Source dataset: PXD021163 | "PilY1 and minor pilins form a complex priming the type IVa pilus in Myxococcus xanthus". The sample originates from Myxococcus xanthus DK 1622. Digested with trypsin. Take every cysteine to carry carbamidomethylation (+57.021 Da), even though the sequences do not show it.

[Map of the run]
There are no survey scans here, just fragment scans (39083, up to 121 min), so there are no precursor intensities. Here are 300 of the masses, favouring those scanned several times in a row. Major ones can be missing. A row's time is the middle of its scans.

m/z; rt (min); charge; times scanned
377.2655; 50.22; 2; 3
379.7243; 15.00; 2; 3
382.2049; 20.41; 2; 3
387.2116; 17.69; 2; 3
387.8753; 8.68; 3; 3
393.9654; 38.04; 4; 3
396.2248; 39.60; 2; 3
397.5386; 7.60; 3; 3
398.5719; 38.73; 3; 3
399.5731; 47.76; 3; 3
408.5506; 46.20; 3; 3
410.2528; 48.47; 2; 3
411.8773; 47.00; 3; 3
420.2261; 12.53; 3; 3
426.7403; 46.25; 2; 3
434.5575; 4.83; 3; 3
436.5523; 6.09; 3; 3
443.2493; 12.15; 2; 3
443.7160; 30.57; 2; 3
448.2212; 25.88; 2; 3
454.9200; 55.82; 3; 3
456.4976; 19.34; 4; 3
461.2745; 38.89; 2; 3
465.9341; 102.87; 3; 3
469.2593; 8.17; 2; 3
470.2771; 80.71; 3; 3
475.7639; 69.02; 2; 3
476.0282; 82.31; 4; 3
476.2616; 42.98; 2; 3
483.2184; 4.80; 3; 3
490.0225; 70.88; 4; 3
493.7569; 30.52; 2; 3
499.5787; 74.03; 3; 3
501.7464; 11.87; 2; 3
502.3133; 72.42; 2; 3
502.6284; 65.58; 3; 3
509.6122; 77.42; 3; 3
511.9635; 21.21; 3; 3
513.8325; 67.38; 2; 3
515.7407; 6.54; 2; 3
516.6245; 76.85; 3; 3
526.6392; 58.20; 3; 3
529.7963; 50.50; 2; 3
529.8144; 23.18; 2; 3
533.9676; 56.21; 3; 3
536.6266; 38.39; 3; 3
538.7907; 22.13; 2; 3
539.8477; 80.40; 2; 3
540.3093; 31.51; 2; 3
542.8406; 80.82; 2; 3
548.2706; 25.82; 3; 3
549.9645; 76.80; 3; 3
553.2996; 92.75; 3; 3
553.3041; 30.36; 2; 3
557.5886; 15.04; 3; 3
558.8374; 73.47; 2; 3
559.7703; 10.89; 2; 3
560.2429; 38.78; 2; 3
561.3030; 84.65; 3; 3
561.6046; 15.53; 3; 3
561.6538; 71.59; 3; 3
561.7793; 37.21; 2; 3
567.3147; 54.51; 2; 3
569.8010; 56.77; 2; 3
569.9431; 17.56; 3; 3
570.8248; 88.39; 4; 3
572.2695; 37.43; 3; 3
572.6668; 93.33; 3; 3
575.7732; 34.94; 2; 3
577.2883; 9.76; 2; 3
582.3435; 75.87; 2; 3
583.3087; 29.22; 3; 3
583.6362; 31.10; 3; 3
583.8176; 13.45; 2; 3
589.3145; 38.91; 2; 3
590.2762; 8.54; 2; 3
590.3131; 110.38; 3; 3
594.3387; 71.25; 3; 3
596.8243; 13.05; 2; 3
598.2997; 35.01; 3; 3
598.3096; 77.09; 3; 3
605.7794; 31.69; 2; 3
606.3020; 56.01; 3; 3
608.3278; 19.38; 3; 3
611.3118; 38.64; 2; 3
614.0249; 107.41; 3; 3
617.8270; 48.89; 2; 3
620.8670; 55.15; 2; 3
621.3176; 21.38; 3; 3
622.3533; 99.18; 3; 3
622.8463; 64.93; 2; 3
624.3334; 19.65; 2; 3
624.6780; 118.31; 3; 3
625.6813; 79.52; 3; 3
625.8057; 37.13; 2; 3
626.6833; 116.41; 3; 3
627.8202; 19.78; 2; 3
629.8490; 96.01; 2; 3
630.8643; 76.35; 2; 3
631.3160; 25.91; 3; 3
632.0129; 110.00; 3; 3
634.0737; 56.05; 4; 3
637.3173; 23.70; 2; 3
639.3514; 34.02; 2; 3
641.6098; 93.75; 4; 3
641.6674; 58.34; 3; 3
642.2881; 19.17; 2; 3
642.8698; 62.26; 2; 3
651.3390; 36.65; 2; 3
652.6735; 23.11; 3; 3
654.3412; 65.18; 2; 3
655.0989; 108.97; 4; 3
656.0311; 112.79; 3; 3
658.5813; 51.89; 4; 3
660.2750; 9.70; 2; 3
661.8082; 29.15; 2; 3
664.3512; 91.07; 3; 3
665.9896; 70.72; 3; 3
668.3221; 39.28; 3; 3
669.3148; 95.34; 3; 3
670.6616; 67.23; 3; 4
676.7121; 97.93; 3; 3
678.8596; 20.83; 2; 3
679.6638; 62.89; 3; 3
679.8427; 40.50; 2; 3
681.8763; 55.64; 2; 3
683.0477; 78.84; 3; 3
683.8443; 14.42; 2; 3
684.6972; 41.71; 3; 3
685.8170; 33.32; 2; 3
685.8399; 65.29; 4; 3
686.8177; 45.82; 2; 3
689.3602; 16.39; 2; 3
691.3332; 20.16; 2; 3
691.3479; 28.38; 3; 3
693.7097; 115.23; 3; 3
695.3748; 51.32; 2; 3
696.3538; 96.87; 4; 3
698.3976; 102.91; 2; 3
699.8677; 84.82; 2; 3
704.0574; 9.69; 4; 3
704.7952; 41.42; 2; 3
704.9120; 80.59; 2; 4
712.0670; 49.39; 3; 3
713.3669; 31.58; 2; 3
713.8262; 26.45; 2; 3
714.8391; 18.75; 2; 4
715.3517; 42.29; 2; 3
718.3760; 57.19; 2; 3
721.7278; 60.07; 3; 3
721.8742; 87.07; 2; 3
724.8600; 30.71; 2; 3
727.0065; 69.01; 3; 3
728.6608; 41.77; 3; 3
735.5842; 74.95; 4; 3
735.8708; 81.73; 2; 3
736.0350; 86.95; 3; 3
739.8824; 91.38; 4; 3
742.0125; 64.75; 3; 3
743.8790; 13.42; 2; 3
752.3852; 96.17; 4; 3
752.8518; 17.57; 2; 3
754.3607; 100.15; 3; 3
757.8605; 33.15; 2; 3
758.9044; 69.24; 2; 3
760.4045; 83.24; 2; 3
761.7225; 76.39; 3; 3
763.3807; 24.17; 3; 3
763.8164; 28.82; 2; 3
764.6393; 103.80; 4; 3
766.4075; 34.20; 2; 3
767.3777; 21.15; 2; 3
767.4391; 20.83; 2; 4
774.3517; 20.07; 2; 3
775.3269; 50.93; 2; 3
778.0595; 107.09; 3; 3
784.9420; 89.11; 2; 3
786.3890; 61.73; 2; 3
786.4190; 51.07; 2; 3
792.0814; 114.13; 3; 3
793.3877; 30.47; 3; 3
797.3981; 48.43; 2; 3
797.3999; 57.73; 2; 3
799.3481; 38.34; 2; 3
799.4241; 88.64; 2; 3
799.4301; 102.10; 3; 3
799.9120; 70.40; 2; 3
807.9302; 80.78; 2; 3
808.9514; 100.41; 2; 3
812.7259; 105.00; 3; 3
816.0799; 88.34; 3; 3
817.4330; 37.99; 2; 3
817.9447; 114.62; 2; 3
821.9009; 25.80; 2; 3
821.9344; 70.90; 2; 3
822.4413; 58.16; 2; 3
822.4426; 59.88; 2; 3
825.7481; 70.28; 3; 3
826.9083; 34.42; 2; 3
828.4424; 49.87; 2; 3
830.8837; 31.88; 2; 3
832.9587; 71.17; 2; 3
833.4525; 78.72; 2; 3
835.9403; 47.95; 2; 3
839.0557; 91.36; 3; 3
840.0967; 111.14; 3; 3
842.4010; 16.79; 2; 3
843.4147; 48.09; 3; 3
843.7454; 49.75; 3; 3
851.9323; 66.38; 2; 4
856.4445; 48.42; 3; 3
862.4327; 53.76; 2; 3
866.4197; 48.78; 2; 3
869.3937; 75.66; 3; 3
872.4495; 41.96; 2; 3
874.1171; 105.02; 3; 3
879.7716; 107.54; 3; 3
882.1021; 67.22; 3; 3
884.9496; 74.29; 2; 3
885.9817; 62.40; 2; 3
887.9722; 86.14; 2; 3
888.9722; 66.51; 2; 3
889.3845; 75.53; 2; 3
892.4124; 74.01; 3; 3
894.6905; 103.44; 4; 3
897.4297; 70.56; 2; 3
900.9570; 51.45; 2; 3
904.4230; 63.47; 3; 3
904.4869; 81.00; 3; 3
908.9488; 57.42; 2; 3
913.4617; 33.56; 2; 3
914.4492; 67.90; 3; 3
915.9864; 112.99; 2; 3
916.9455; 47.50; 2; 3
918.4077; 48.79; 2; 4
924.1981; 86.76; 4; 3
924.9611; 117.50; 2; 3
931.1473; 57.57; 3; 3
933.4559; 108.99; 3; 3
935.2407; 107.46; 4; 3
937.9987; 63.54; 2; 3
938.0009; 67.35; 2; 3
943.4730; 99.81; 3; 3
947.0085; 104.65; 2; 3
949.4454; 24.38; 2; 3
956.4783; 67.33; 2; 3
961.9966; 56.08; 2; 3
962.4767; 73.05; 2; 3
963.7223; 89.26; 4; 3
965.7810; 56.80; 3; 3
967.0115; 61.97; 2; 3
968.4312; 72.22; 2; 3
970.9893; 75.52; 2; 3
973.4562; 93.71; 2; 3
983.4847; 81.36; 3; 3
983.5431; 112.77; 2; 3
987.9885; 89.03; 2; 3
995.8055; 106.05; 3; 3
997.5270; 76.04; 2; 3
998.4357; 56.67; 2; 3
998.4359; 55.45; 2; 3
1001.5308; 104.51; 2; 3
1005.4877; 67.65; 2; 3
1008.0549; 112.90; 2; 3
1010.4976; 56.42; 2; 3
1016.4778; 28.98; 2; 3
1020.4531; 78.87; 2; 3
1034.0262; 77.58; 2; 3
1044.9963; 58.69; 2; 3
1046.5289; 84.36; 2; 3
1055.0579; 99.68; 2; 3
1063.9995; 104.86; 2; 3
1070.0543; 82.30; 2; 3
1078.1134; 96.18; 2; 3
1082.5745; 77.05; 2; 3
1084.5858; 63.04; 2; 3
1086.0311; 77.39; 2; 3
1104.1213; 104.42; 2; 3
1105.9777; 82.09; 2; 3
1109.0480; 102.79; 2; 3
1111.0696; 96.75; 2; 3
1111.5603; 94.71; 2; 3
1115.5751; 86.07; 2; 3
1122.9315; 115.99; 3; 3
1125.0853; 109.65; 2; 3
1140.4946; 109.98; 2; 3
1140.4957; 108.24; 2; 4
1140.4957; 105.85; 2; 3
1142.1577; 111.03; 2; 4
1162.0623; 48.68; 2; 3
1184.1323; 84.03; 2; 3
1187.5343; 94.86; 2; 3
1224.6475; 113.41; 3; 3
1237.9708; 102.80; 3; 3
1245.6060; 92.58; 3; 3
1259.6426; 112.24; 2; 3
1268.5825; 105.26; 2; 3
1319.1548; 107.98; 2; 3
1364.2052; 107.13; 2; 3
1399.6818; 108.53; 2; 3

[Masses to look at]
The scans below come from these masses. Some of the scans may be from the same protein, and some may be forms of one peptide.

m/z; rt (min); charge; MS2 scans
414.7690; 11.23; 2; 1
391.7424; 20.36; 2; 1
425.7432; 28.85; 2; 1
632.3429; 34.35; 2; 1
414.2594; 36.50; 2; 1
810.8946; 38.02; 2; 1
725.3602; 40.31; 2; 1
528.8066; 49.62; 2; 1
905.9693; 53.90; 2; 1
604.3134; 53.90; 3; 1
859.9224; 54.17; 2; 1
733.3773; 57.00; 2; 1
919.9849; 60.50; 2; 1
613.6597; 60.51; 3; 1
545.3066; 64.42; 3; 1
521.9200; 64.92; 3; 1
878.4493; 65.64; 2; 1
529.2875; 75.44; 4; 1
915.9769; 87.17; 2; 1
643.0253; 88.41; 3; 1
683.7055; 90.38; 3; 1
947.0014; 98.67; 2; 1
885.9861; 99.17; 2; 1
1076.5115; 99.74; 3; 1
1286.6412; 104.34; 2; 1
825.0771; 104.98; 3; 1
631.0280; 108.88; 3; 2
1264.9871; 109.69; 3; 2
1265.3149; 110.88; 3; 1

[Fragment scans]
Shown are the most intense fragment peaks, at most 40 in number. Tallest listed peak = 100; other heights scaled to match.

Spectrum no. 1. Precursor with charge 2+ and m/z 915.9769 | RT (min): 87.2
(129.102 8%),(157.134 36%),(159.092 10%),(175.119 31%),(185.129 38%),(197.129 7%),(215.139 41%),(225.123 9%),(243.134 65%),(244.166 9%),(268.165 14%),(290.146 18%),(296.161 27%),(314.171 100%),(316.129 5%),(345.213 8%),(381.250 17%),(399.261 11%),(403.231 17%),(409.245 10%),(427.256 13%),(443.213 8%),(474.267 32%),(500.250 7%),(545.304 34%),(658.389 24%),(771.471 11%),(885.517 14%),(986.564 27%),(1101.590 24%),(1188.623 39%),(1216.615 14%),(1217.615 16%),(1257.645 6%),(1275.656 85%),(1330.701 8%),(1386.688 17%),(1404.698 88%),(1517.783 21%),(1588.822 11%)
Explained peaks:
175.119 y1
290.146 y2
403.231 y3
474.267 y4
545.304 y5
658.389 y6
771.471 y7
885.517 y8
986.564 y9
1101.590 y10
1188.623 y11
1275.656 y12
1404.698 y13
1517.783 y14
1588.822 y15
243.134 b2
314.171 b3
427.256 b4
1257.645 y12-H2O
1386.688 y13-H2O
225.123 b2-H2O
296.161 b3-H2O
409.245 b4-H2O
215.139 a2
399.261 a4
157.134 int. LA-CO
185.129 int. LA
Possible peptides: {"ELAIESSDTNLLAAIDR": "high"}

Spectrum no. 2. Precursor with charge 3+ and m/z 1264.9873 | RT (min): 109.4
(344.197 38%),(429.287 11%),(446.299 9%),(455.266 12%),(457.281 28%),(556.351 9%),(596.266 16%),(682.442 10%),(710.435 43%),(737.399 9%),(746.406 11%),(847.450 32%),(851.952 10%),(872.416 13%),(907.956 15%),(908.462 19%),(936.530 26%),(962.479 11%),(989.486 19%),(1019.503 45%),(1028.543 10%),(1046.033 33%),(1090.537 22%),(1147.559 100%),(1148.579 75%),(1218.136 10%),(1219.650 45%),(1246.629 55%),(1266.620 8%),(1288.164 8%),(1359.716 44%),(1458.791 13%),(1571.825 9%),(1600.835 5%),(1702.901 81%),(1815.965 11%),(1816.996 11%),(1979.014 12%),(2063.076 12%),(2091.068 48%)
Explained peaks:
446.299 y4
746.406 y7
847.450 y8
962.479 y9
1019.503 y10
1090.537 y11
1147.559 y12
1246.629 y13
1359.716 y14
1458.791 y15
1702.901 y17
851.952 y17^2
1815.965 y18
710.435 b6
936.530 b8
1219.650 b11
1571.825 b15
907.956 b17^2
989.486 b18^2
2091.068 b19
1046.033 b19^2
682.442 a6
344.197 int. PFV
455.266 int. PPFI
457.281 int. LPFV
556.351 int. PFVIV
596.266 int. PPSANE
908.462 b17^2+i
Possible peptides: {"RVPPFIPEPDAPPSANEYLPFVIVGAGDTGNESLVK": "fairly high"}

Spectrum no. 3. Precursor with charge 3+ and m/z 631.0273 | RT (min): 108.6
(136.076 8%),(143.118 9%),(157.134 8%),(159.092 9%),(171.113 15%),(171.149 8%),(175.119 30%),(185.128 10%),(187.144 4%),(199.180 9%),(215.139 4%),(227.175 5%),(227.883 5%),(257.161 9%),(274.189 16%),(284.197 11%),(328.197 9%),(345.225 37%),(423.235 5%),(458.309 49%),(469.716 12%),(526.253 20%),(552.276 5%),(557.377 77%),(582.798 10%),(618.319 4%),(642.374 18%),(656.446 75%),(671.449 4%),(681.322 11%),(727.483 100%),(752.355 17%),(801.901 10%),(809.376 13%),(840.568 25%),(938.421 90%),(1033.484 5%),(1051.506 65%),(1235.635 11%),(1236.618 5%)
Explained peaks:
175.119 y1
274.189 y2
345.225 y3
458.309 y4
557.377 y5
656.446 y6
727.483 y7
840.568 y8
423.235 b4
552.276 b5
681.322 b6
752.355 b7
809.376 b8
938.421 b9
469.716 b9^2
1051.506 b10
526.253 b10^2
582.798 b11^2
1235.635 b12
618.319 b12^2
257.161 y2-NH3
328.197 y3-NH3
143.118 int. AV-CO
157.134 int. AL-CO
171.113 int. AV
185.128 int. AL
199.180 int. LL-CO
227.175 int. LL
284.197 int. LAV
Possible peptides: {"TALHEEAGELLAVVLAVR": "high"}

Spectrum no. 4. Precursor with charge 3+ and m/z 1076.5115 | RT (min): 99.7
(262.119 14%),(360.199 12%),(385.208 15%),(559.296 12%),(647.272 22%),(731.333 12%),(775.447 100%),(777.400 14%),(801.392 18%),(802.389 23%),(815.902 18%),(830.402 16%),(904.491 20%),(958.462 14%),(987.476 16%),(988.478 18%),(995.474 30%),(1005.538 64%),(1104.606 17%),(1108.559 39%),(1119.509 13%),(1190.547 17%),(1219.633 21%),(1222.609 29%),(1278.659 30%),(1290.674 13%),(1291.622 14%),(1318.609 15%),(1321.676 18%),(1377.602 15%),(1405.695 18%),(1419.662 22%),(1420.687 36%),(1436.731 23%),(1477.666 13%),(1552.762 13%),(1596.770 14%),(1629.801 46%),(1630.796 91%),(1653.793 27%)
Explained peaks:
775.447 y7
904.491 y8
1005.538 y9
1104.606 y10
1219.633 y11
1290.674 y12
1405.695 y13
1552.762 y14
647.272 b6
1377.602 b13
Possible peptides: {"MDLTGEPGQGDLYVQAFDADVTEPGLYVAR": "fairly high"}
Probable second peptide in the scan: VVADLGCGTGILSMFAAQGGAR [z=2] - y4 360.199, b4 385.208, y6 559.296, y8 777.400, y10 995.474, y11 1108.559, y13 1278.659, y15 1436.731, y16 1596.770, y17 1653.793

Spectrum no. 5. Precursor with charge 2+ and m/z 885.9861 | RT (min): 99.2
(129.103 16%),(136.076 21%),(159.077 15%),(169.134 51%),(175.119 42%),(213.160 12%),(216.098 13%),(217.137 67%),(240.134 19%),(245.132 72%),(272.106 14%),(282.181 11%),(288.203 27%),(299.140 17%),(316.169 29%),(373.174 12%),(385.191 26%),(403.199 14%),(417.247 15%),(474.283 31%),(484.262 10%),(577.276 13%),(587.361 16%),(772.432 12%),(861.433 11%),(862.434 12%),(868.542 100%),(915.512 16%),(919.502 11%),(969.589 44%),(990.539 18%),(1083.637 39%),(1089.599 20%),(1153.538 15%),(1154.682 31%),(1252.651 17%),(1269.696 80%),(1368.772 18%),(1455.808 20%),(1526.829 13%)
Explained peaks:
175.119 y1
288.203 y2
474.283 y3
587.361 y4
868.542 y7
969.589 y8
1083.637 y9
1269.696 y11
1368.772 y12
1455.808 y13
1526.829 y14
245.132 b2
316.169 b3
403.199 b4
385.191 b4-H2O
484.262 b5-H2O
217.137 a2
159.077 int. AS
216.098 int. NT
282.181 int. PAL
373.174 int. ASVD
Possible peptides: {"LMASVDANTPALLWLR": "high"}

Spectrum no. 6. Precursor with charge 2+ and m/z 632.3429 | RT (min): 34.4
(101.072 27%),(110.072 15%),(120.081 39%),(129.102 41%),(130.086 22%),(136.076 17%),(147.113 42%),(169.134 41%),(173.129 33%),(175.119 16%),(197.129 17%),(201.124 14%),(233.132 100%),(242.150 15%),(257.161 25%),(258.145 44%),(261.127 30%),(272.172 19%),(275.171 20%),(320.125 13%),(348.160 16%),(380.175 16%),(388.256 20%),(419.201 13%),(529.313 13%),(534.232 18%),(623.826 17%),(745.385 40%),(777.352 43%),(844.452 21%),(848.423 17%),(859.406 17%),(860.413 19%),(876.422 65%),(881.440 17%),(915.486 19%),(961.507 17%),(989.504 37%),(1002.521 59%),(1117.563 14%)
Explained peaks:
147.113 y1
275.171 y2
388.256 y3
419.201 b3
534.232 b4
777.352 b7
876.422 b8
989.504 b9
1117.563 b10
129.102 y1-H2O
130.086 y1-NH3
257.161 y2-H2O
258.145 y2-NH3
380.175 b7-H2O^2
848.423 a8
961.507 a9
623.826 precursor-NH3^2
101.072 Imm-Q
120.081 Imm-F
Possible peptides: {"RFDDATAVLQK": "fairly high"}
Probable second peptide in the scan: M(ox)ISAVSEASVPR [z=2] - y1 175.119, b2 261.127, y2 272.172, b3 348.160, y5 529.313, y7 745.385, y8 844.452, y9 915.486, y10 1002.521

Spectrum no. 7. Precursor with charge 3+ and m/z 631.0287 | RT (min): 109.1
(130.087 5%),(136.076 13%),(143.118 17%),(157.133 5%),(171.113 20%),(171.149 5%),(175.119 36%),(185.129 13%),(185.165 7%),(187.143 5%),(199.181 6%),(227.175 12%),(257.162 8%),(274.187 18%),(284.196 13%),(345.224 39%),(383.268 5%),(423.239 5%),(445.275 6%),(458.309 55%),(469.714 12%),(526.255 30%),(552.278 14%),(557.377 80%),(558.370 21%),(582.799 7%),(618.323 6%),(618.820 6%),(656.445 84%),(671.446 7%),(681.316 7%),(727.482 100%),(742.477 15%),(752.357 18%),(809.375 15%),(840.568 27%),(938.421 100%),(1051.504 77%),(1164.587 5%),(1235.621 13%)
Same precursor as scan 3. The peaks in common include scan 3's y1, y2, y3, y4, y5, y6, y7 and y8.
Explained peaks:
175.119 y1
274.187 y2
345.224 y3
458.309 y4
557.377 y5
656.445 y6
727.482 y7
840.568 y8
423.239 b4
552.278 b5
681.316 b6
752.357 b7
809.375 b8
938.421 b9
469.714 b9^2
1051.504 b10
526.255 b10^2
1164.587 b11
582.799 b11^2
1235.621 b12
618.323 b12^2
257.162 y2-NH3
143.118 int. AV-CO
157.133 int. AL-CO
171.113 int. AV
185.129 int. AL
199.181 int. LL-CO
227.175 int. LL
284.196 int. LAV
383.268 int. LAVV
618.820 b12^2+i
Possible peptides: {"TALHEEAGELLAVVLAVR": "high"}

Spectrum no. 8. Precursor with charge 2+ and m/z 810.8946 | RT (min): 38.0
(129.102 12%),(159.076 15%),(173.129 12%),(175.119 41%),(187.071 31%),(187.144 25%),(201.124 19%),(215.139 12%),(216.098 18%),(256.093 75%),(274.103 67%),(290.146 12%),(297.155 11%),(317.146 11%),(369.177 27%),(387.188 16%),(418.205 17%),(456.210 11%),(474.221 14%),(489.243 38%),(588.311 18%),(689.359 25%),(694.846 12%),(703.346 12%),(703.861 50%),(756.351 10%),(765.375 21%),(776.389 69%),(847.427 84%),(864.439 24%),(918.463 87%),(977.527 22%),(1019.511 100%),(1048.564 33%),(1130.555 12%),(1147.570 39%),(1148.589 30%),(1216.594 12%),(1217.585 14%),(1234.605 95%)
Explained peaks:
175.119 y1
290.146 y2
418.205 y3
489.243 y4
588.311 y5
689.359 y6
776.389 y7
847.427 y8
918.463 y9
1019.511 y10
1147.570 y11
1234.605 y12
187.071 b2
274.103 b3
387.188 b4
474.221 b5
1216.594 y12-H2O
1217.585 y12-NH3
256.093 b3-H2O
369.177 b4-H2O
456.210 b5-H2O
756.351 b8-H2O
159.076 a2
173.129 int. SL-CO
201.124 int. SL
216.098 int. SQ
317.146 int. SQT
Possible peptides: {"DASLSQTAASTVAQDR": "high"}
Probable second peptide in the scan: VGASASVAIVSGQTSSAK [z=2] - y8 765.375, y9 864.439, y10 977.527, y11 1048.564

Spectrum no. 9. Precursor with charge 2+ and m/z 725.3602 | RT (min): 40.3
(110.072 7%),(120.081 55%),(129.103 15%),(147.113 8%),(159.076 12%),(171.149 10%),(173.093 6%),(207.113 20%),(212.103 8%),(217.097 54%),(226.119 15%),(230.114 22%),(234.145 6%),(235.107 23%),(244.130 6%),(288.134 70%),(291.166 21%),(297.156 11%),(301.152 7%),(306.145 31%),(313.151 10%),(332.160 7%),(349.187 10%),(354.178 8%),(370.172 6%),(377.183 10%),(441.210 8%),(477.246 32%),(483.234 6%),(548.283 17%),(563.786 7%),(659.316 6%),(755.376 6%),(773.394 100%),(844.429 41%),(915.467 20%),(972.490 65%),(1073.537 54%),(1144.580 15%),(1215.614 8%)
Explained peaks:
147.113 y1
234.145 y2
291.166 y3
477.246 y4
548.283 y5
773.394 y7
844.429 y8
915.467 y9
972.490 y10
1073.537 y11
1144.580 y12
1215.614 y13
235.107 b2
306.145 b3
377.183 b4
129.103 y1-H2O
563.786 y12-H2O^2
217.097 b2-H2O
288.134 b3-H2O
659.316 b8-H2O
207.113 a2
349.187 a4
159.076 int. SA
173.093 int. AT
212.103 int. SAA-H2O
226.119 int. PQ
230.114 int. SAA
244.130 int. AAT
297.156 int. APQ
301.152 int. AATG
483.234 int. PQAW
120.081 Imm-F
Possible peptides: {"FSAATGAAPQAWGSK": "high"}

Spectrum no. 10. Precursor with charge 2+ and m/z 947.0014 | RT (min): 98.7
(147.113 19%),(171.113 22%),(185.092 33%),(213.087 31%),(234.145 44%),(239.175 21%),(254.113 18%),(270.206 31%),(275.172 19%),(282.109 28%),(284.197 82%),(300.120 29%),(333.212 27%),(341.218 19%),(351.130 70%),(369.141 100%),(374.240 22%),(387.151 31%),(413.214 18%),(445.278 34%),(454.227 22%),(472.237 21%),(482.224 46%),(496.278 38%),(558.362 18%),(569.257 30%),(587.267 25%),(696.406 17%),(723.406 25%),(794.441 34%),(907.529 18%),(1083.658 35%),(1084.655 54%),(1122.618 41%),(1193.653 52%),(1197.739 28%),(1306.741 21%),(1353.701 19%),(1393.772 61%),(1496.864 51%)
Explained peaks:
147.113 y1
234.145 y2
333.212 y3
496.278 y4
723.406 y6
794.441 y7
907.529 y8
1122.618 y10
1193.653 y11
1306.741 y12
1393.772 y13
213.087 b2
300.120 b3
387.151 b4
587.267 b6
282.109 b3-H2O
369.141 b4-H2O
482.224 b5-H2O
569.257 b6-H2O
185.092 a2
Possible peptides: {"DPSSISLANTLANLYVSK": "high"}
Probable second peptide in the scan: IGLIGGGQIGGNLALLAVQK [z=2] - b2 171.113, y2 275.172, b3 284.197, y3 374.240, y4 445.278, y5 558.362, b8 696.406, y11 1083.658

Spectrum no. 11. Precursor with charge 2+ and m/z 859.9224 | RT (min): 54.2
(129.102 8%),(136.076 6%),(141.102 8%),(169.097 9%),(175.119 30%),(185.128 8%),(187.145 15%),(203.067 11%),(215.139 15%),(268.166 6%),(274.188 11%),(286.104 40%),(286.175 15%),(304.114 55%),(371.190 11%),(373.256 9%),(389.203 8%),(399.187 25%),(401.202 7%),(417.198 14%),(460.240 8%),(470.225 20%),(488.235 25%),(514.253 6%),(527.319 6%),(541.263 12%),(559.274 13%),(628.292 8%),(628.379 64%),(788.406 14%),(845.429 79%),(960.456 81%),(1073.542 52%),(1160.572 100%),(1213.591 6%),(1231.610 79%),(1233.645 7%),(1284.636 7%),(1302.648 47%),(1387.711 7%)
Explained peaks:
175.119 y1
274.188 y2
373.256 y3
628.379 y6
788.406 y7
845.429 y8
960.456 y9
1073.542 y10
1160.572 y11
1231.610 y12
1302.648 y13
203.067 b2
304.114 b3
417.198 b4
488.235 b5
559.274 b6
1213.591 y12-H2O
1284.636 y13-H2O
286.104 b3-H2O
399.187 b4-H2O
470.225 b5-H2O
541.263 b6-H2O
628.292 b7-H2O
389.203 a4
460.240 a5
185.128 int. LA
187.145 int. TL-CO
215.139 int. TL
268.166 int. TLA-H2O
286.175 int. TLA
401.202 int. DTLA
Possible peptides: {"SDTLAASLN(deam)GCPGTVVR": "high"}

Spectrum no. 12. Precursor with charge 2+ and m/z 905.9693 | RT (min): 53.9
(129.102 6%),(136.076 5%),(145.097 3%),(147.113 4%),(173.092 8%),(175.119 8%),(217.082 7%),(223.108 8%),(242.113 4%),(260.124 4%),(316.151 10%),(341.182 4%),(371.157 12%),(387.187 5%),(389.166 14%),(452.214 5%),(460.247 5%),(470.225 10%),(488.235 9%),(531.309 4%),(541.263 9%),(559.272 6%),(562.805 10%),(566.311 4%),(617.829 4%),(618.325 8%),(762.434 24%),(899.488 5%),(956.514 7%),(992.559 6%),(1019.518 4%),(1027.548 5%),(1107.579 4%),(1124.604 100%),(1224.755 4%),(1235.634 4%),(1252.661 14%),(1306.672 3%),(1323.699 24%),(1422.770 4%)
Explained peaks:
175.119 y1
566.311 y4
762.434 y6
899.488 y7
956.514 y8
1027.548 y9
1124.604 y10
562.805 y10^2
1252.661 y11
1323.699 y12
1422.770 y13
173.092 b2
260.124 b3
389.166 b4
488.235 b5
559.272 b6
1107.579 y10-NH3
1235.634 y11-NH3
618.325 y11-NH3^2
1306.672 y12-NH3
242.113 b3-H2O
371.157 b4-H2O
470.225 b5-H2O
541.263 b6-H2O
145.097 a2
217.082 int. SE
316.151 int. SEV
387.187 int. ASEV
Possible peptides: {"TASEVAQPAGHPVFMLR": "high"}

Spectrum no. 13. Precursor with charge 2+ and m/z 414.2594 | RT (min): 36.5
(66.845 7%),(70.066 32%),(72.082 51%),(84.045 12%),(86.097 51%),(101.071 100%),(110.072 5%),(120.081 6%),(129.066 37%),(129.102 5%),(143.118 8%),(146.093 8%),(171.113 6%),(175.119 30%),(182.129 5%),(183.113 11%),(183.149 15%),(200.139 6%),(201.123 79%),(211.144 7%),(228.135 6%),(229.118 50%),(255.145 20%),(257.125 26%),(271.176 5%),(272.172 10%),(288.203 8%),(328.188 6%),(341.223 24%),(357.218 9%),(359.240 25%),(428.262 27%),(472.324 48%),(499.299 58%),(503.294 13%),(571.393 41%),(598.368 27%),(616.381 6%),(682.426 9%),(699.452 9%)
Explained peaks:
175.119 y1
288.203 y2
359.240 y3
472.324 y4
571.393 y5
699.452 y6
129.066 b2
257.125 b3
271.176 y2-NH3
682.426 y6-NH3
101.071 a2
200.139 int. QV-CO
228.135 int. QV
72.082 Imm-V
84.045 Imm-Q-NH3
86.097 Imm-L/I
Possible peptides: {"GAQVLALR": "high"}
Probable second peptide in the scan: DLVAGVPR [z=2] - b2 229.118, y2 272.172, b3 328.188, y4 428.262, y5 499.299, y6 598.368

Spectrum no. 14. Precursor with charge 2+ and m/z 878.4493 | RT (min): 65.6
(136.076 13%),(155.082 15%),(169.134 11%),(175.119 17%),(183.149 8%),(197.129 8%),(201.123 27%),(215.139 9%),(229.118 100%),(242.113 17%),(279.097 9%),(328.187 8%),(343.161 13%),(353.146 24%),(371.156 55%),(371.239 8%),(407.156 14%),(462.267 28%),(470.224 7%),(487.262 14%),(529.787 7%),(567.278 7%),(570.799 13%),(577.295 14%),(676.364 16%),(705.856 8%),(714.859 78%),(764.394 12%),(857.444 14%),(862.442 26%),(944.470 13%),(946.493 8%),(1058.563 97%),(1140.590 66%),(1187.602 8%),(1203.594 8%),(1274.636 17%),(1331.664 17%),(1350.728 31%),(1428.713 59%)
Explained peaks:
175.119 y1
462.267 y4
577.295 y5
676.364 y6
862.442 y7
1058.563 y9
529.787 y9^2
1187.602 y10
1274.636 y11
1331.664 y12
1428.713 y13
714.859 y13^2
764.394 y14^2
229.118 b2
328.187 b3
705.856 y13-H2O^2
201.123 a2
155.082 int. PG
169.134 int. VP-CO
197.129 int. VP
242.113 int. PGS
371.156 int. PGSE
567.278 int. PGSEPV
Possible peptides: {"VEVPGSEPVWVDTSVR": "high"}

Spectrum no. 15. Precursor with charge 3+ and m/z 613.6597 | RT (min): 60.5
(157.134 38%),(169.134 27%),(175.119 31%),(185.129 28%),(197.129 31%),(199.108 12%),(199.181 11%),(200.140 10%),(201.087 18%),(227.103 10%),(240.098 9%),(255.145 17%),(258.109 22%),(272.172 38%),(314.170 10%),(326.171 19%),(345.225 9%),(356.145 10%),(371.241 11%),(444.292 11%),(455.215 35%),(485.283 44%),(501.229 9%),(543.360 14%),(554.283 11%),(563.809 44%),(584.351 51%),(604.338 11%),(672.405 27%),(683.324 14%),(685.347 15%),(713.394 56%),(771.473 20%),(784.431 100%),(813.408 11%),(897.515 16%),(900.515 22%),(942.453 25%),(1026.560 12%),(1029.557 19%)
Explained peaks:
175.119 y1
272.172 y2
371.241 y3
485.283 y4
584.351 y5
713.394 y6
784.431 y7
897.515 y8
1026.560 y9
185.129 b2
314.170 b3
685.347 b7
813.408 b8
942.453 b9
255.145 y2-NH3
157.134 a2
169.134 int. VP-CO
197.129 int. VP
201.087 int. AE
240.098 int. EQ-H2O
258.109 int. EQ
Possible peptides: {"ALEQSGVQEIAEVNVPR": "high"}

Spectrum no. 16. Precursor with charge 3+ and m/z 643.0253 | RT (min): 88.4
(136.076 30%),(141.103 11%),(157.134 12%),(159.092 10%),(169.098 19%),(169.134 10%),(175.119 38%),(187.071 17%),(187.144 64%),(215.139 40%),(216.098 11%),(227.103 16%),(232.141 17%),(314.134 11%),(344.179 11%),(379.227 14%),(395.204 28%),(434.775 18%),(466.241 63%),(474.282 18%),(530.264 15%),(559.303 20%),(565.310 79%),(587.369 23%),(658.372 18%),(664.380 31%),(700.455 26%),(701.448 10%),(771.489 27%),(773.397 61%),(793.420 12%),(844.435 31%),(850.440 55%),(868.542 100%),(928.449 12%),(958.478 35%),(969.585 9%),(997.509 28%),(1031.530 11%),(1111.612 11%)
Against scan 5, the neutral mass is about 156.10 Da heavier. Shared peaks include that scan's y1, y3, y4, y7 and y8. Moved by the same mass: that scan's b4 to 559.303 (b5 here).
Explained peaks:
175.119 y1
474.282 y3
587.369 y4
700.455 y5
771.489 y6
868.542 y7
434.775 y7^2
969.585 y8
559.303 b5
658.372 b6
773.397 b7
844.435 b8
958.478 b9
530.264 b10^2
141.103 int. PA-CO
169.098 int. PA
187.071 int. DA
216.098 int. NT
159.092 Imm-W
Possible peptides: {"RLMASVDANTPALLWLR": "high"}
Probable second peptide in the scan: TLEPESASLFGEVVAYGR [z=3] - b2 215.139, y2 232.141, b3 344.179, y3 395.204, y4 466.241, y5 565.310, y6 664.380, y7 793.420, y8 850.440, y9 997.509

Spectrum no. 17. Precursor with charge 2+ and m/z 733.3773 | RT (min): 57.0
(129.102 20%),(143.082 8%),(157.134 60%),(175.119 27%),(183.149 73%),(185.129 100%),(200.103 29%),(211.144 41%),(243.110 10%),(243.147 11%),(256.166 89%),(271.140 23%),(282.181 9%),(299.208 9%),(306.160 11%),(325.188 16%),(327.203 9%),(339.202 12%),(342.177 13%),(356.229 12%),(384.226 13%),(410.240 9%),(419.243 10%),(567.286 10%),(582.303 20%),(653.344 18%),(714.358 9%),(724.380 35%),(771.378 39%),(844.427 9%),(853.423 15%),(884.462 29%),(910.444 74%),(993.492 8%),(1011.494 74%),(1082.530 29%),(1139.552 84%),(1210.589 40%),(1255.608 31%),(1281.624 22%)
Explained peaks:
175.119 y1
306.160 y2
419.243 y3
582.303 y4
653.344 y5
724.380 y6
853.423 y7
910.444 y8
1011.494 y9
1082.530 y10
1139.552 y11
1210.589 y12
1281.624 y13
185.129 b2
256.166 b3
327.203 b4
384.226 b5
993.492 y9-H2O
157.134 a2
299.208 a4
356.229 a5
143.082 int. AA
200.103 int. AAG
271.140 int. AAGA
Possible peptides: {"ALAAGATGEAAYLMR": "high"}

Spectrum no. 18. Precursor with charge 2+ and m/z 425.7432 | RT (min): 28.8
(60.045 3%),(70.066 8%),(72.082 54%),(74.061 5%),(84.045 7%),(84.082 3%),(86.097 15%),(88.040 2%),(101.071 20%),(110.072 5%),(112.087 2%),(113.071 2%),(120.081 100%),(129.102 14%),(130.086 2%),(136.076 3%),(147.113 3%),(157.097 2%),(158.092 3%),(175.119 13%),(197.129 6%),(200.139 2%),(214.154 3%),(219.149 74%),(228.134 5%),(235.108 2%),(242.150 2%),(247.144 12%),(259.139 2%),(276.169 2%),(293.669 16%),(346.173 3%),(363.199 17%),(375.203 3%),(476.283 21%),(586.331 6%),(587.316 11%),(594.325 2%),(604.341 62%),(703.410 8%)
Explained peaks:
175.119 y1
276.169 y2
363.199 y3
476.283 y4
604.341 y5
703.410 y6
247.144 b2
375.203 b3
158.092 y1-NH3
259.139 y2-NH3
346.173 y3-NH3
586.331 y5-H2O
587.316 y5-NH3
293.669 y5-H2O^2
219.149 a2
200.139 int. VQ-CO
214.154 int. QL-CO
228.134 int. VQ
242.150 int. QL
60.045 Imm-S
72.082 Imm-V
74.061 Imm-T
84.045 Imm-Q-NH3
86.097 Imm-L/I
101.071 Imm-Q
112.087 Imm-R-NH3
120.081 Imm-F
Possible peptides: {"FVQLSTR": "high"}

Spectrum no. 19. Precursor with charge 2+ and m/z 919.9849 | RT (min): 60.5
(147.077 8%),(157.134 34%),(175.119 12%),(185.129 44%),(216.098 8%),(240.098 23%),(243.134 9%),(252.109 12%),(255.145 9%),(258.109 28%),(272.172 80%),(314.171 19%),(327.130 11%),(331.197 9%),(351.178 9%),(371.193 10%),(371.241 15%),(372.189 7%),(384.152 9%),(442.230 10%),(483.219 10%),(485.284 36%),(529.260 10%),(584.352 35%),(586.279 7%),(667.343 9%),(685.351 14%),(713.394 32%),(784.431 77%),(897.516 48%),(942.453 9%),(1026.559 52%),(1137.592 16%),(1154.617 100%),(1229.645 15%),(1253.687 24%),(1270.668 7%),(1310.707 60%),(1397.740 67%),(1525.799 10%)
The same neutral mass as scan 15, at another charge and at about the same time. Recurring here: that scan's y2, y3, y4, y5, y6, y7, y8 and y9.
Explained peaks:
175.119 y1
272.172 y2
371.241 y3
485.284 y4
584.352 y5
713.394 y6
784.431 y7
897.516 y8
1026.559 y9
1154.617 y10
1253.687 y11
1310.707 y12
1397.740 y13
1525.799 y14
185.129 b2
314.171 b3
442.230 b4
529.260 b5
586.279 b6
685.351 b7
942.453 b9
255.145 y2-NH3
1137.592 y10-NH3
667.343 b7-H2O
157.134 a2
216.098 int. QS
240.098 int. EQ-H2O
243.134 int. LE
258.109 int. EQ
371.193 int. LEQ
372.189 int. QSGV
Possible peptides: {"ALEQSGVQEIAEVNVPR": "high"}

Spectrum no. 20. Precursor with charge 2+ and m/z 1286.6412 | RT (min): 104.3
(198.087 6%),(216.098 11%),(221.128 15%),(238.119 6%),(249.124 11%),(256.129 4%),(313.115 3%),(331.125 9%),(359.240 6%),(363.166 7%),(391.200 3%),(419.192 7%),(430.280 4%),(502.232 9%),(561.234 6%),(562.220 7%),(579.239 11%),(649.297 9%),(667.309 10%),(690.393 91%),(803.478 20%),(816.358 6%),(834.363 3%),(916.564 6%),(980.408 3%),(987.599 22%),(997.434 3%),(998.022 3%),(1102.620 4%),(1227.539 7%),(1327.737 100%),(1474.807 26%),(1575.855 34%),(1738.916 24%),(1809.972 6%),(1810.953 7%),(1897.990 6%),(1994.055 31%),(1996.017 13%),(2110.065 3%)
Explained peaks:
359.240 y3
430.280 y4
690.393 y6
803.478 y7
916.564 y8
987.599 y9
1102.620 y10
1327.737 y12
1474.807 y13
1575.855 y14
1738.916 y15
1994.055 y18
249.124 b2
363.166 b3
579.239 b5
834.363 b8
997.434 b9
561.234 b5-H2O
562.220 b5-NH3
816.358 b8-H2O
980.408 b9-NH3
1227.539 b11-H2O
221.128 a2
198.087 int. NT-H2O
216.098 int. NT
238.119 int. PSA-H2O
256.129 int. PSA
313.115 int. NTD-H2O
331.125 int. NTD
419.192 int. PSAY
667.309 int. PSAYTF
Possible peptides: {"TFNTDPSAYTFPQDALLPYAALR": "high"}

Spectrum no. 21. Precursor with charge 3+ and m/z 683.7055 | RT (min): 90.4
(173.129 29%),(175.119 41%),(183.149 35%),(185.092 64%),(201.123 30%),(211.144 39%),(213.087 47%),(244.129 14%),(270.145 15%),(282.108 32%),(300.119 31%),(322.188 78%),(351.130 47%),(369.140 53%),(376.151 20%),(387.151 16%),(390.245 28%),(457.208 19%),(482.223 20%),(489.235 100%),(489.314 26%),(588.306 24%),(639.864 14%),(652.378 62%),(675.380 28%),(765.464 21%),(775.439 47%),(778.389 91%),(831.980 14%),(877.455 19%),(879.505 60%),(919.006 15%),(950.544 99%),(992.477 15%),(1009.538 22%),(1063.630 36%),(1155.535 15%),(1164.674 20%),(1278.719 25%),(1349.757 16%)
Relative to scan 10, the neutral mass is about 156.11 Da heavier. The peaks in common include scan 10's b2, b3 and b4. Moved by the same mass: scan 10's y2 to 390.245 (y3 here), y3 to 489.314 (y4 here), y4 to 652.378 (y5 here), y6 to 879.505 (y7 here), y7 to 950.544 (y8 here).
Explained peaks:
175.119 y1
390.245 y3
489.314 y4
652.378 y5
765.464 y6
879.505 y7
950.544 y8
1063.630 y9
1164.674 y10
1278.719 y11
639.864 y11^2
1349.757 y12
675.380 y12^2
775.439 y14^2
831.980 y15^2
919.006 y17^2
213.087 b2
300.119 b3
387.151 b4
282.108 b3-H2O
369.140 b4-H2O
482.223 b5-H2O
185.092 a2
173.129 int. SI-CO
201.123 int. SI
Possible peptides: {"DPSSISLANTLANLYVSKR": "high"}

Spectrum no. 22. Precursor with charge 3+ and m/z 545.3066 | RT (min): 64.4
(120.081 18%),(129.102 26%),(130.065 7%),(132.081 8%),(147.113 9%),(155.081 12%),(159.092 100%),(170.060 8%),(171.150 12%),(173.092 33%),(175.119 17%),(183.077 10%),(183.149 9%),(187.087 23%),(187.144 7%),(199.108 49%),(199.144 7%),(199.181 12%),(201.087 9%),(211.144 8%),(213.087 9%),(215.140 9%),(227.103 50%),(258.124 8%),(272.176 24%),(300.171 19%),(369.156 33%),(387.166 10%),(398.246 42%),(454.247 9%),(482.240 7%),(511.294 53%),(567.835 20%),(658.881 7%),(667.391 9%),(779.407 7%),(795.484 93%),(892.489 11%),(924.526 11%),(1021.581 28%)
Explained peaks:
147.113 y1
795.484 y7
398.246 y7^2
924.526 y8
1021.581 y9
511.294 y9^2
567.835 y10^2
201.087 b2
387.166 b3
129.102 y1-H2O
183.077 b2-H2O
369.156 b3-H2O
482.240 b4-H2O
173.092 a2
155.081 int. PG
183.149 int. LP-CO
199.108 int. PE-CO
211.144 int. LP
227.103 int. PE
258.124 int. AW
272.176 int. WL-CO
300.171 int. WL
159.092 Imm-W
Possible peptides: {"EAWLLPEPGRPLQK": "high"}

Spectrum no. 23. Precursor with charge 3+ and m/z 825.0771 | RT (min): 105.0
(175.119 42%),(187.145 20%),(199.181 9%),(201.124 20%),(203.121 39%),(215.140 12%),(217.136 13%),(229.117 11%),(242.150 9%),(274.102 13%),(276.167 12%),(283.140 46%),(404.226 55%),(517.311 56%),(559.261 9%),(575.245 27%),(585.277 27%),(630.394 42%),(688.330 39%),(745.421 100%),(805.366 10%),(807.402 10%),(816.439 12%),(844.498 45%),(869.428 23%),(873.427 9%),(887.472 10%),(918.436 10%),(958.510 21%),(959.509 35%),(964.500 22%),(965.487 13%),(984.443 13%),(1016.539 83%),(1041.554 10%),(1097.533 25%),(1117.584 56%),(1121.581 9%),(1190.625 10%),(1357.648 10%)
Explained peaks:
175.119 y1
276.167 y2
404.226 y3
517.311 y4
630.394 y5
745.421 y6
844.498 y7
959.509 y8
1016.539 y9
1117.584 y10
805.366 b7
918.436 b8
203.121 a2
201.124 int. DL-CO
229.117 int. DL
242.150 int. IQ
274.102 int. TGD
283.140 int. PGQ
575.245 int. PGQYE
688.330 int. PGQYEL
Possible peptides: {"VMPGQYELFSGFTGDVDLIQTR": "high"}

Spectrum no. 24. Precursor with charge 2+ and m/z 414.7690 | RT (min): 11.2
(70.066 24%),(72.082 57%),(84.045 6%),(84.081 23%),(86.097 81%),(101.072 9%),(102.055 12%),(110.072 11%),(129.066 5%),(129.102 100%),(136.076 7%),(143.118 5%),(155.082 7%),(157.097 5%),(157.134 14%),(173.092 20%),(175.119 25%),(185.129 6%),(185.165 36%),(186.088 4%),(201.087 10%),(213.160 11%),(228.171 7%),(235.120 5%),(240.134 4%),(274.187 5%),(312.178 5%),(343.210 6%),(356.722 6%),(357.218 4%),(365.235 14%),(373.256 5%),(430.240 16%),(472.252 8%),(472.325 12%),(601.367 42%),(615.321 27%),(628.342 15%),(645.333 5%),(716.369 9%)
Explained peaks:
175.119 y1
274.187 y2
373.256 y3
472.325 y4
601.367 y5
365.235 y6^2
228.171 b2
357.218 b3
356.722 y6-NH3^2
72.082 Imm-V
84.045 Imm-E-H2O
84.081 Imm-K-NH3
102.055 Imm-E
Possible peptides: {"VKEVVVR": "high"}

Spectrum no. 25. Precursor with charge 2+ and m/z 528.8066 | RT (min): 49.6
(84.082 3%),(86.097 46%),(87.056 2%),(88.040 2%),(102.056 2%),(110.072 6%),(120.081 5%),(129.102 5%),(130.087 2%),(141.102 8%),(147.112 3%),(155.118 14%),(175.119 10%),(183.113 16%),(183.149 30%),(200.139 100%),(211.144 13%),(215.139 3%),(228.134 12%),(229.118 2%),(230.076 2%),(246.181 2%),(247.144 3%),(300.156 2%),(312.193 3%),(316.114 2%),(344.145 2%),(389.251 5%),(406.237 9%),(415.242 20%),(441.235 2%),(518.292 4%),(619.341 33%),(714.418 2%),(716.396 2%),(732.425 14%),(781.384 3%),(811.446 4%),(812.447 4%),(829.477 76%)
Explained peaks:
175.119 y1
389.251 y3
518.292 y4
619.341 y5
732.425 y6
829.477 y7
415.242 y7^2
228.134 b2
714.418 y6-H2O
812.447 y7-NH3
406.237 y7-H2O^2
87.056 a1
200.139 a2
183.149 int. IP-CO
211.144 int. IP
215.139 int. LT
312.193 int. PLT
441.235 int. PLTE
86.097 Imm-L/I
102.056 Imm-E
Possible peptides: {"NIPLTETLR": "high"}

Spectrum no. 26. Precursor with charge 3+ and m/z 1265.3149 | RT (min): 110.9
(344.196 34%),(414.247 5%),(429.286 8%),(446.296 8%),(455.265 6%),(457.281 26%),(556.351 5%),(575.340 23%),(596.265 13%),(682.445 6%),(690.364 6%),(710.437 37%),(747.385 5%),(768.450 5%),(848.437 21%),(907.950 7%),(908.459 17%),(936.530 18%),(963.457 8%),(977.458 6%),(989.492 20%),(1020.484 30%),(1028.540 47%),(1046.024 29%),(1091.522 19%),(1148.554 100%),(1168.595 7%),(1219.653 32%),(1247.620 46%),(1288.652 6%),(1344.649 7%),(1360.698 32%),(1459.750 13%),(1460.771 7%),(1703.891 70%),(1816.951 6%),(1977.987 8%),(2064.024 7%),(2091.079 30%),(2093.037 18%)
Relative to scan 2, the neutral mass is about 0.98 Da heavier. Recurring here: scan 2's b6, b8, b11, b17^2, b18^2, b19, b19^2 and y4. Moved by the same mass: scan 2's y7 to 747.385, y8 to 848.437, y9 to 963.457, y10 to 1020.484, y11 to 1091.522.
Explained peaks:
446.296 y4
575.340 y5
690.364 y6
747.385 y7
848.437 y8
963.457 y9
1020.484 y10
1091.522 y11
1148.554 y12
1247.620 y13
1360.698 y14
1459.750 y15
1703.891 y17
1816.951 y18
710.437 b6
936.530 b8
1219.653 b11
907.950 b17^2
1977.987 b18
989.492 b18^2
2091.079 b19
1046.024 b19^2
682.445 a6
344.196 int. PFV
455.265 int. PPFI
457.281 int. LPFV
556.351 int. PFVIV
596.265 int. PPSANE
Possible peptides: {"RVPPFIPEPDAPPSANEYLPFVIVGAGDTGN(deam)ESLVK": "high"}

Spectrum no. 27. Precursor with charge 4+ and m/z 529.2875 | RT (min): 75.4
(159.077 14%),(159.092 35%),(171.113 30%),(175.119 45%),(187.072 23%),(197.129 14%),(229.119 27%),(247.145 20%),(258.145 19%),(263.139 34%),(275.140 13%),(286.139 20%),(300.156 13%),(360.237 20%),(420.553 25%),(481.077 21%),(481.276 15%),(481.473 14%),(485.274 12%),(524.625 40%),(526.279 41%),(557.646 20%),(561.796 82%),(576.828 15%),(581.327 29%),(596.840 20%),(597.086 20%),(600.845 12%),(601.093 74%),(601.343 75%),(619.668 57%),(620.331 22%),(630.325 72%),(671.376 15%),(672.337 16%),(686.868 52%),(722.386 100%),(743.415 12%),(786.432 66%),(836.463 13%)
Explained peaks:
175.119 y1
526.279 y9^2
561.796 y10^2
630.325 y11^2
420.553 y11^3
686.868 y12^2
722.386 y13^2
786.432 y14^2
524.625 y14^3
557.646 y15^3
581.327 y16^3
619.668 y17^3
258.145 b3
671.376 b7
159.077 int. DA-CO
171.113 int. GL
187.072 int. DA
229.119 int. LD
286.139 int. GLD
300.156 int. LDA
Possible peptides: {"SGLDAVKALHAAVMQRFSGR": "high"}

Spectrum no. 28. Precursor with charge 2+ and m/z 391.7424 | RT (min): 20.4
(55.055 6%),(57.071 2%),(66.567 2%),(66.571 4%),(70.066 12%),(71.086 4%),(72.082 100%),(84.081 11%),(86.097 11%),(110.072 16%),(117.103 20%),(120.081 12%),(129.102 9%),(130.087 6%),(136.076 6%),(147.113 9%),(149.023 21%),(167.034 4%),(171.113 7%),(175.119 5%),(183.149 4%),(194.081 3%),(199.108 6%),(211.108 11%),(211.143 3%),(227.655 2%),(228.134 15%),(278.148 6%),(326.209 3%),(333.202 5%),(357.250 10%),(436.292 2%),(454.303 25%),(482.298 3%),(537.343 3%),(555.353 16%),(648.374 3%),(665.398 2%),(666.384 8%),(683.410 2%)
Explained peaks:
147.113 y1
357.250 y3
454.303 y4
227.655 y4^2
555.353 y5
683.410 y6
228.134 b2
129.102 y1-H2O
130.087 y1-NH3
436.292 y4-H2O
537.343 y5-H2O
665.398 y6-H2O
666.384 y6-NH3
333.202 y6-H2O^2
211.108 b2-NH3
171.113 int. TP-CO
183.149 int. PL-CO
199.108 int. TP
211.143 int. PL
70.066 Imm-P
72.082 Imm-V
84.081 Imm-K-NH3
86.097 Imm-L/I
Possible peptides: {"VQTPPLK": "high"}

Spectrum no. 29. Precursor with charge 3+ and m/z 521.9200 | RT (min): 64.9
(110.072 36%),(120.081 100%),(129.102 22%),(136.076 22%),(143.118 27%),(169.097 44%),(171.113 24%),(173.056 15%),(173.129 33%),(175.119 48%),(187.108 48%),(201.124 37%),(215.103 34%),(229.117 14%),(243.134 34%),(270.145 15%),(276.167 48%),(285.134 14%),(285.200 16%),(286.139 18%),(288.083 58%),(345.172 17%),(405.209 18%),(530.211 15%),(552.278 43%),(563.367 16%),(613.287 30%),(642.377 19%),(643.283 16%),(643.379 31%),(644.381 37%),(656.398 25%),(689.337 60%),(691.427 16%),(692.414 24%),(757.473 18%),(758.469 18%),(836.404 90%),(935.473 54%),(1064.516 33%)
Explained peaks:
175.119 y1
276.167 y2
405.209 y3
552.278 y4
689.337 y5
345.172 y5^2
836.404 y6
935.473 y7
1064.516 y8
215.103 b2
187.108 a2
173.056 int. DG
201.124 int. DL-CO
229.117 int. DL
243.134 int. LE
285.134 int. FH
286.139 int. GDL
288.083 int. DGD
110.072 Imm-H
120.081 Imm-F
Possible peptides: {"VDGDLEVFHFETR": "high"}

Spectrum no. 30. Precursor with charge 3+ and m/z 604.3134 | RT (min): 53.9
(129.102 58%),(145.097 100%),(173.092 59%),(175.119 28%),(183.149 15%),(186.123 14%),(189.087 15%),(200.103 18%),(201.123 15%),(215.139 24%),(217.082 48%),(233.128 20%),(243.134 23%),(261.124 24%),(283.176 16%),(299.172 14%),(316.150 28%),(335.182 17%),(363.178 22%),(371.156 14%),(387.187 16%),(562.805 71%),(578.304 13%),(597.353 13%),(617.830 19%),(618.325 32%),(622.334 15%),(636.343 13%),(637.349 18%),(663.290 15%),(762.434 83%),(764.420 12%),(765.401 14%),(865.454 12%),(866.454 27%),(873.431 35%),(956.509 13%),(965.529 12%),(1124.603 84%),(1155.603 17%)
The same neutral mass as scan 12, in a different charge state and at about the same time. Shared peaks include scan 12's b2, y1, y6, y8, y10 and y10^2.
Explained peaks:
175.119 y1
762.434 y6
956.509 y8
1124.603 y10
562.805 y10^2
173.092 b2
618.325 y11-NH3^2
371.156 b4-H2O
145.097 a2
189.087 int. SE-CO
200.103 int. AQ
217.082 int. SE
299.172 int. VAQ
316.150 int. SEV
363.178 int. PAGH
387.187 int. ASEV
Possible peptides: {"TASEVAQPAGHPVFMLR": "fairly high"}

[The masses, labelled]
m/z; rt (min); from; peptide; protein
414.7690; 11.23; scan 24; VKEVVVR; Ribosome hibernation promoting factor (Q1D2Z7)
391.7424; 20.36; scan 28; VQTPPLK; Lipoprotein (Q1DD51)
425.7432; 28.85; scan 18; FVQLSTR; Lipoprotein (Q1DD51)
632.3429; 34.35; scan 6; RFDDATAVLQK; Lipoprotein (Q1DD51)
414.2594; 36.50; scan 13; GAQVLALR; Lipoprotein (Q1DD51)
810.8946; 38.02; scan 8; DASLSQTAASTVAQDR; Lipoprotein (Q1DD51)
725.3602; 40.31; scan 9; FSAATGAAPQAWGSK; Lipoprotein (Q1DD51)
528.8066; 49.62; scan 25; NIPLTETLR; Ribosome hibernation promoting factor (Q1D2Z7)
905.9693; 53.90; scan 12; TASEVAQPAGHPVFMLR; Lipoprotein (Q1DD51)
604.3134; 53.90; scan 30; TASEVAQPAGHPVFMLR; Lipoprotein (Q1DD51)
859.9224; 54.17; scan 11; SDTLAASLN(deam)GCPGTVVR; Lipoprotein (Q1DD51)
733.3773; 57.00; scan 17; ALAAGATGEAAYLMR; Lipoprotein (Q1DD51)
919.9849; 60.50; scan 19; ALEQSGVQEIAEVNVPR; Lipoprotein (Q1DD51)
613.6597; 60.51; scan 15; ALEQSGVQEIAEVNVPR; Lipoprotein (Q1DD51)
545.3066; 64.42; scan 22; EAWLLPEPGRPLQK; Lipoprotein (Q1DD51)
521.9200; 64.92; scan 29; VDGDLEVFHFETR; Lipoprotein (Q1DD51)
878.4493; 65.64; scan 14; VEVPGSEPVWVDTSVR; Lipoprotein (Q1DD51)
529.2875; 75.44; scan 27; SGLDAVKALHAAVMQRFSGR; Lipoprotein (Q1DD51)
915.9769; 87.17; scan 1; ELAIESSDTNLLAAIDR; Ribosome hibernation promoting factor (Q1D2Z7)
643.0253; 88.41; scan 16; RLMASVDANTPALLWLR; Lipoprotein (Q1DD51)
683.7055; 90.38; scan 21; DPSSISLANTLANLYVSKR; Lipoprotein (Q1DD51)
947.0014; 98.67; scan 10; DPSSISLANTLANLYVSK; Lipoprotein (Q1DD51)
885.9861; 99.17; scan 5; LMASVDANTPALLWLR; Lipoprotein (Q1DD51)
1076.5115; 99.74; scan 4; MDLTGEPGQGDLYVQAFDADVTEPGLYVAR; Lipoprotein (Q1DD51)
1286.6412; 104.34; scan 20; TFNTDPSAYTFPQDALLPYAALR; Lipoprotein (Q1DD51)
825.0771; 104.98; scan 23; VMPGQYELFSGFTGDVDLIQTR; Lipoprotein (Q1DD51)
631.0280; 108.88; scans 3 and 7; TALHEEAGELLAVVLAVR; Lipoprotein (Q1DD51)
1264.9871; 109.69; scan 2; RVPPFIPEPDAPPSANEYLPFVIVGAGDTGNESLVK; Lipoprotein (Q1DD51)
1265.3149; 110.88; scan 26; RVPPFIPEPDAPPSANEYLPFVIVGAGDTGN(deam)ESLVK; Lipoprotein (Q1DD51)

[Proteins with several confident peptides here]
- Scans 1, 24 and 25: 3 peptides of Ribosome hibernation promoting factor (MXAN_4815, Q1D2Z7). These scans cover residues 9-17, 35-41 and 67-83 of its 121 residues.
- Scans 2, 3, 4, 5, 6, 7, 8, 9, 10, 11, 12, 13, 14, 15, 16, 17, 18, 19, 20, 21, 22, 23, 26, 27, 28, 29 and 30: 23 peptides of Lipoprotein (MXAN_1162, Q1DD51). These scans cover residues 145-159, 237-266, 338-352, 371-388, 400-416, 475-491, 538-554, 579-608, 719-743, 835-883, 911-946, 971-1009, 1025-1045, 1159-1165 and 1231-1252 of its 1259 residues.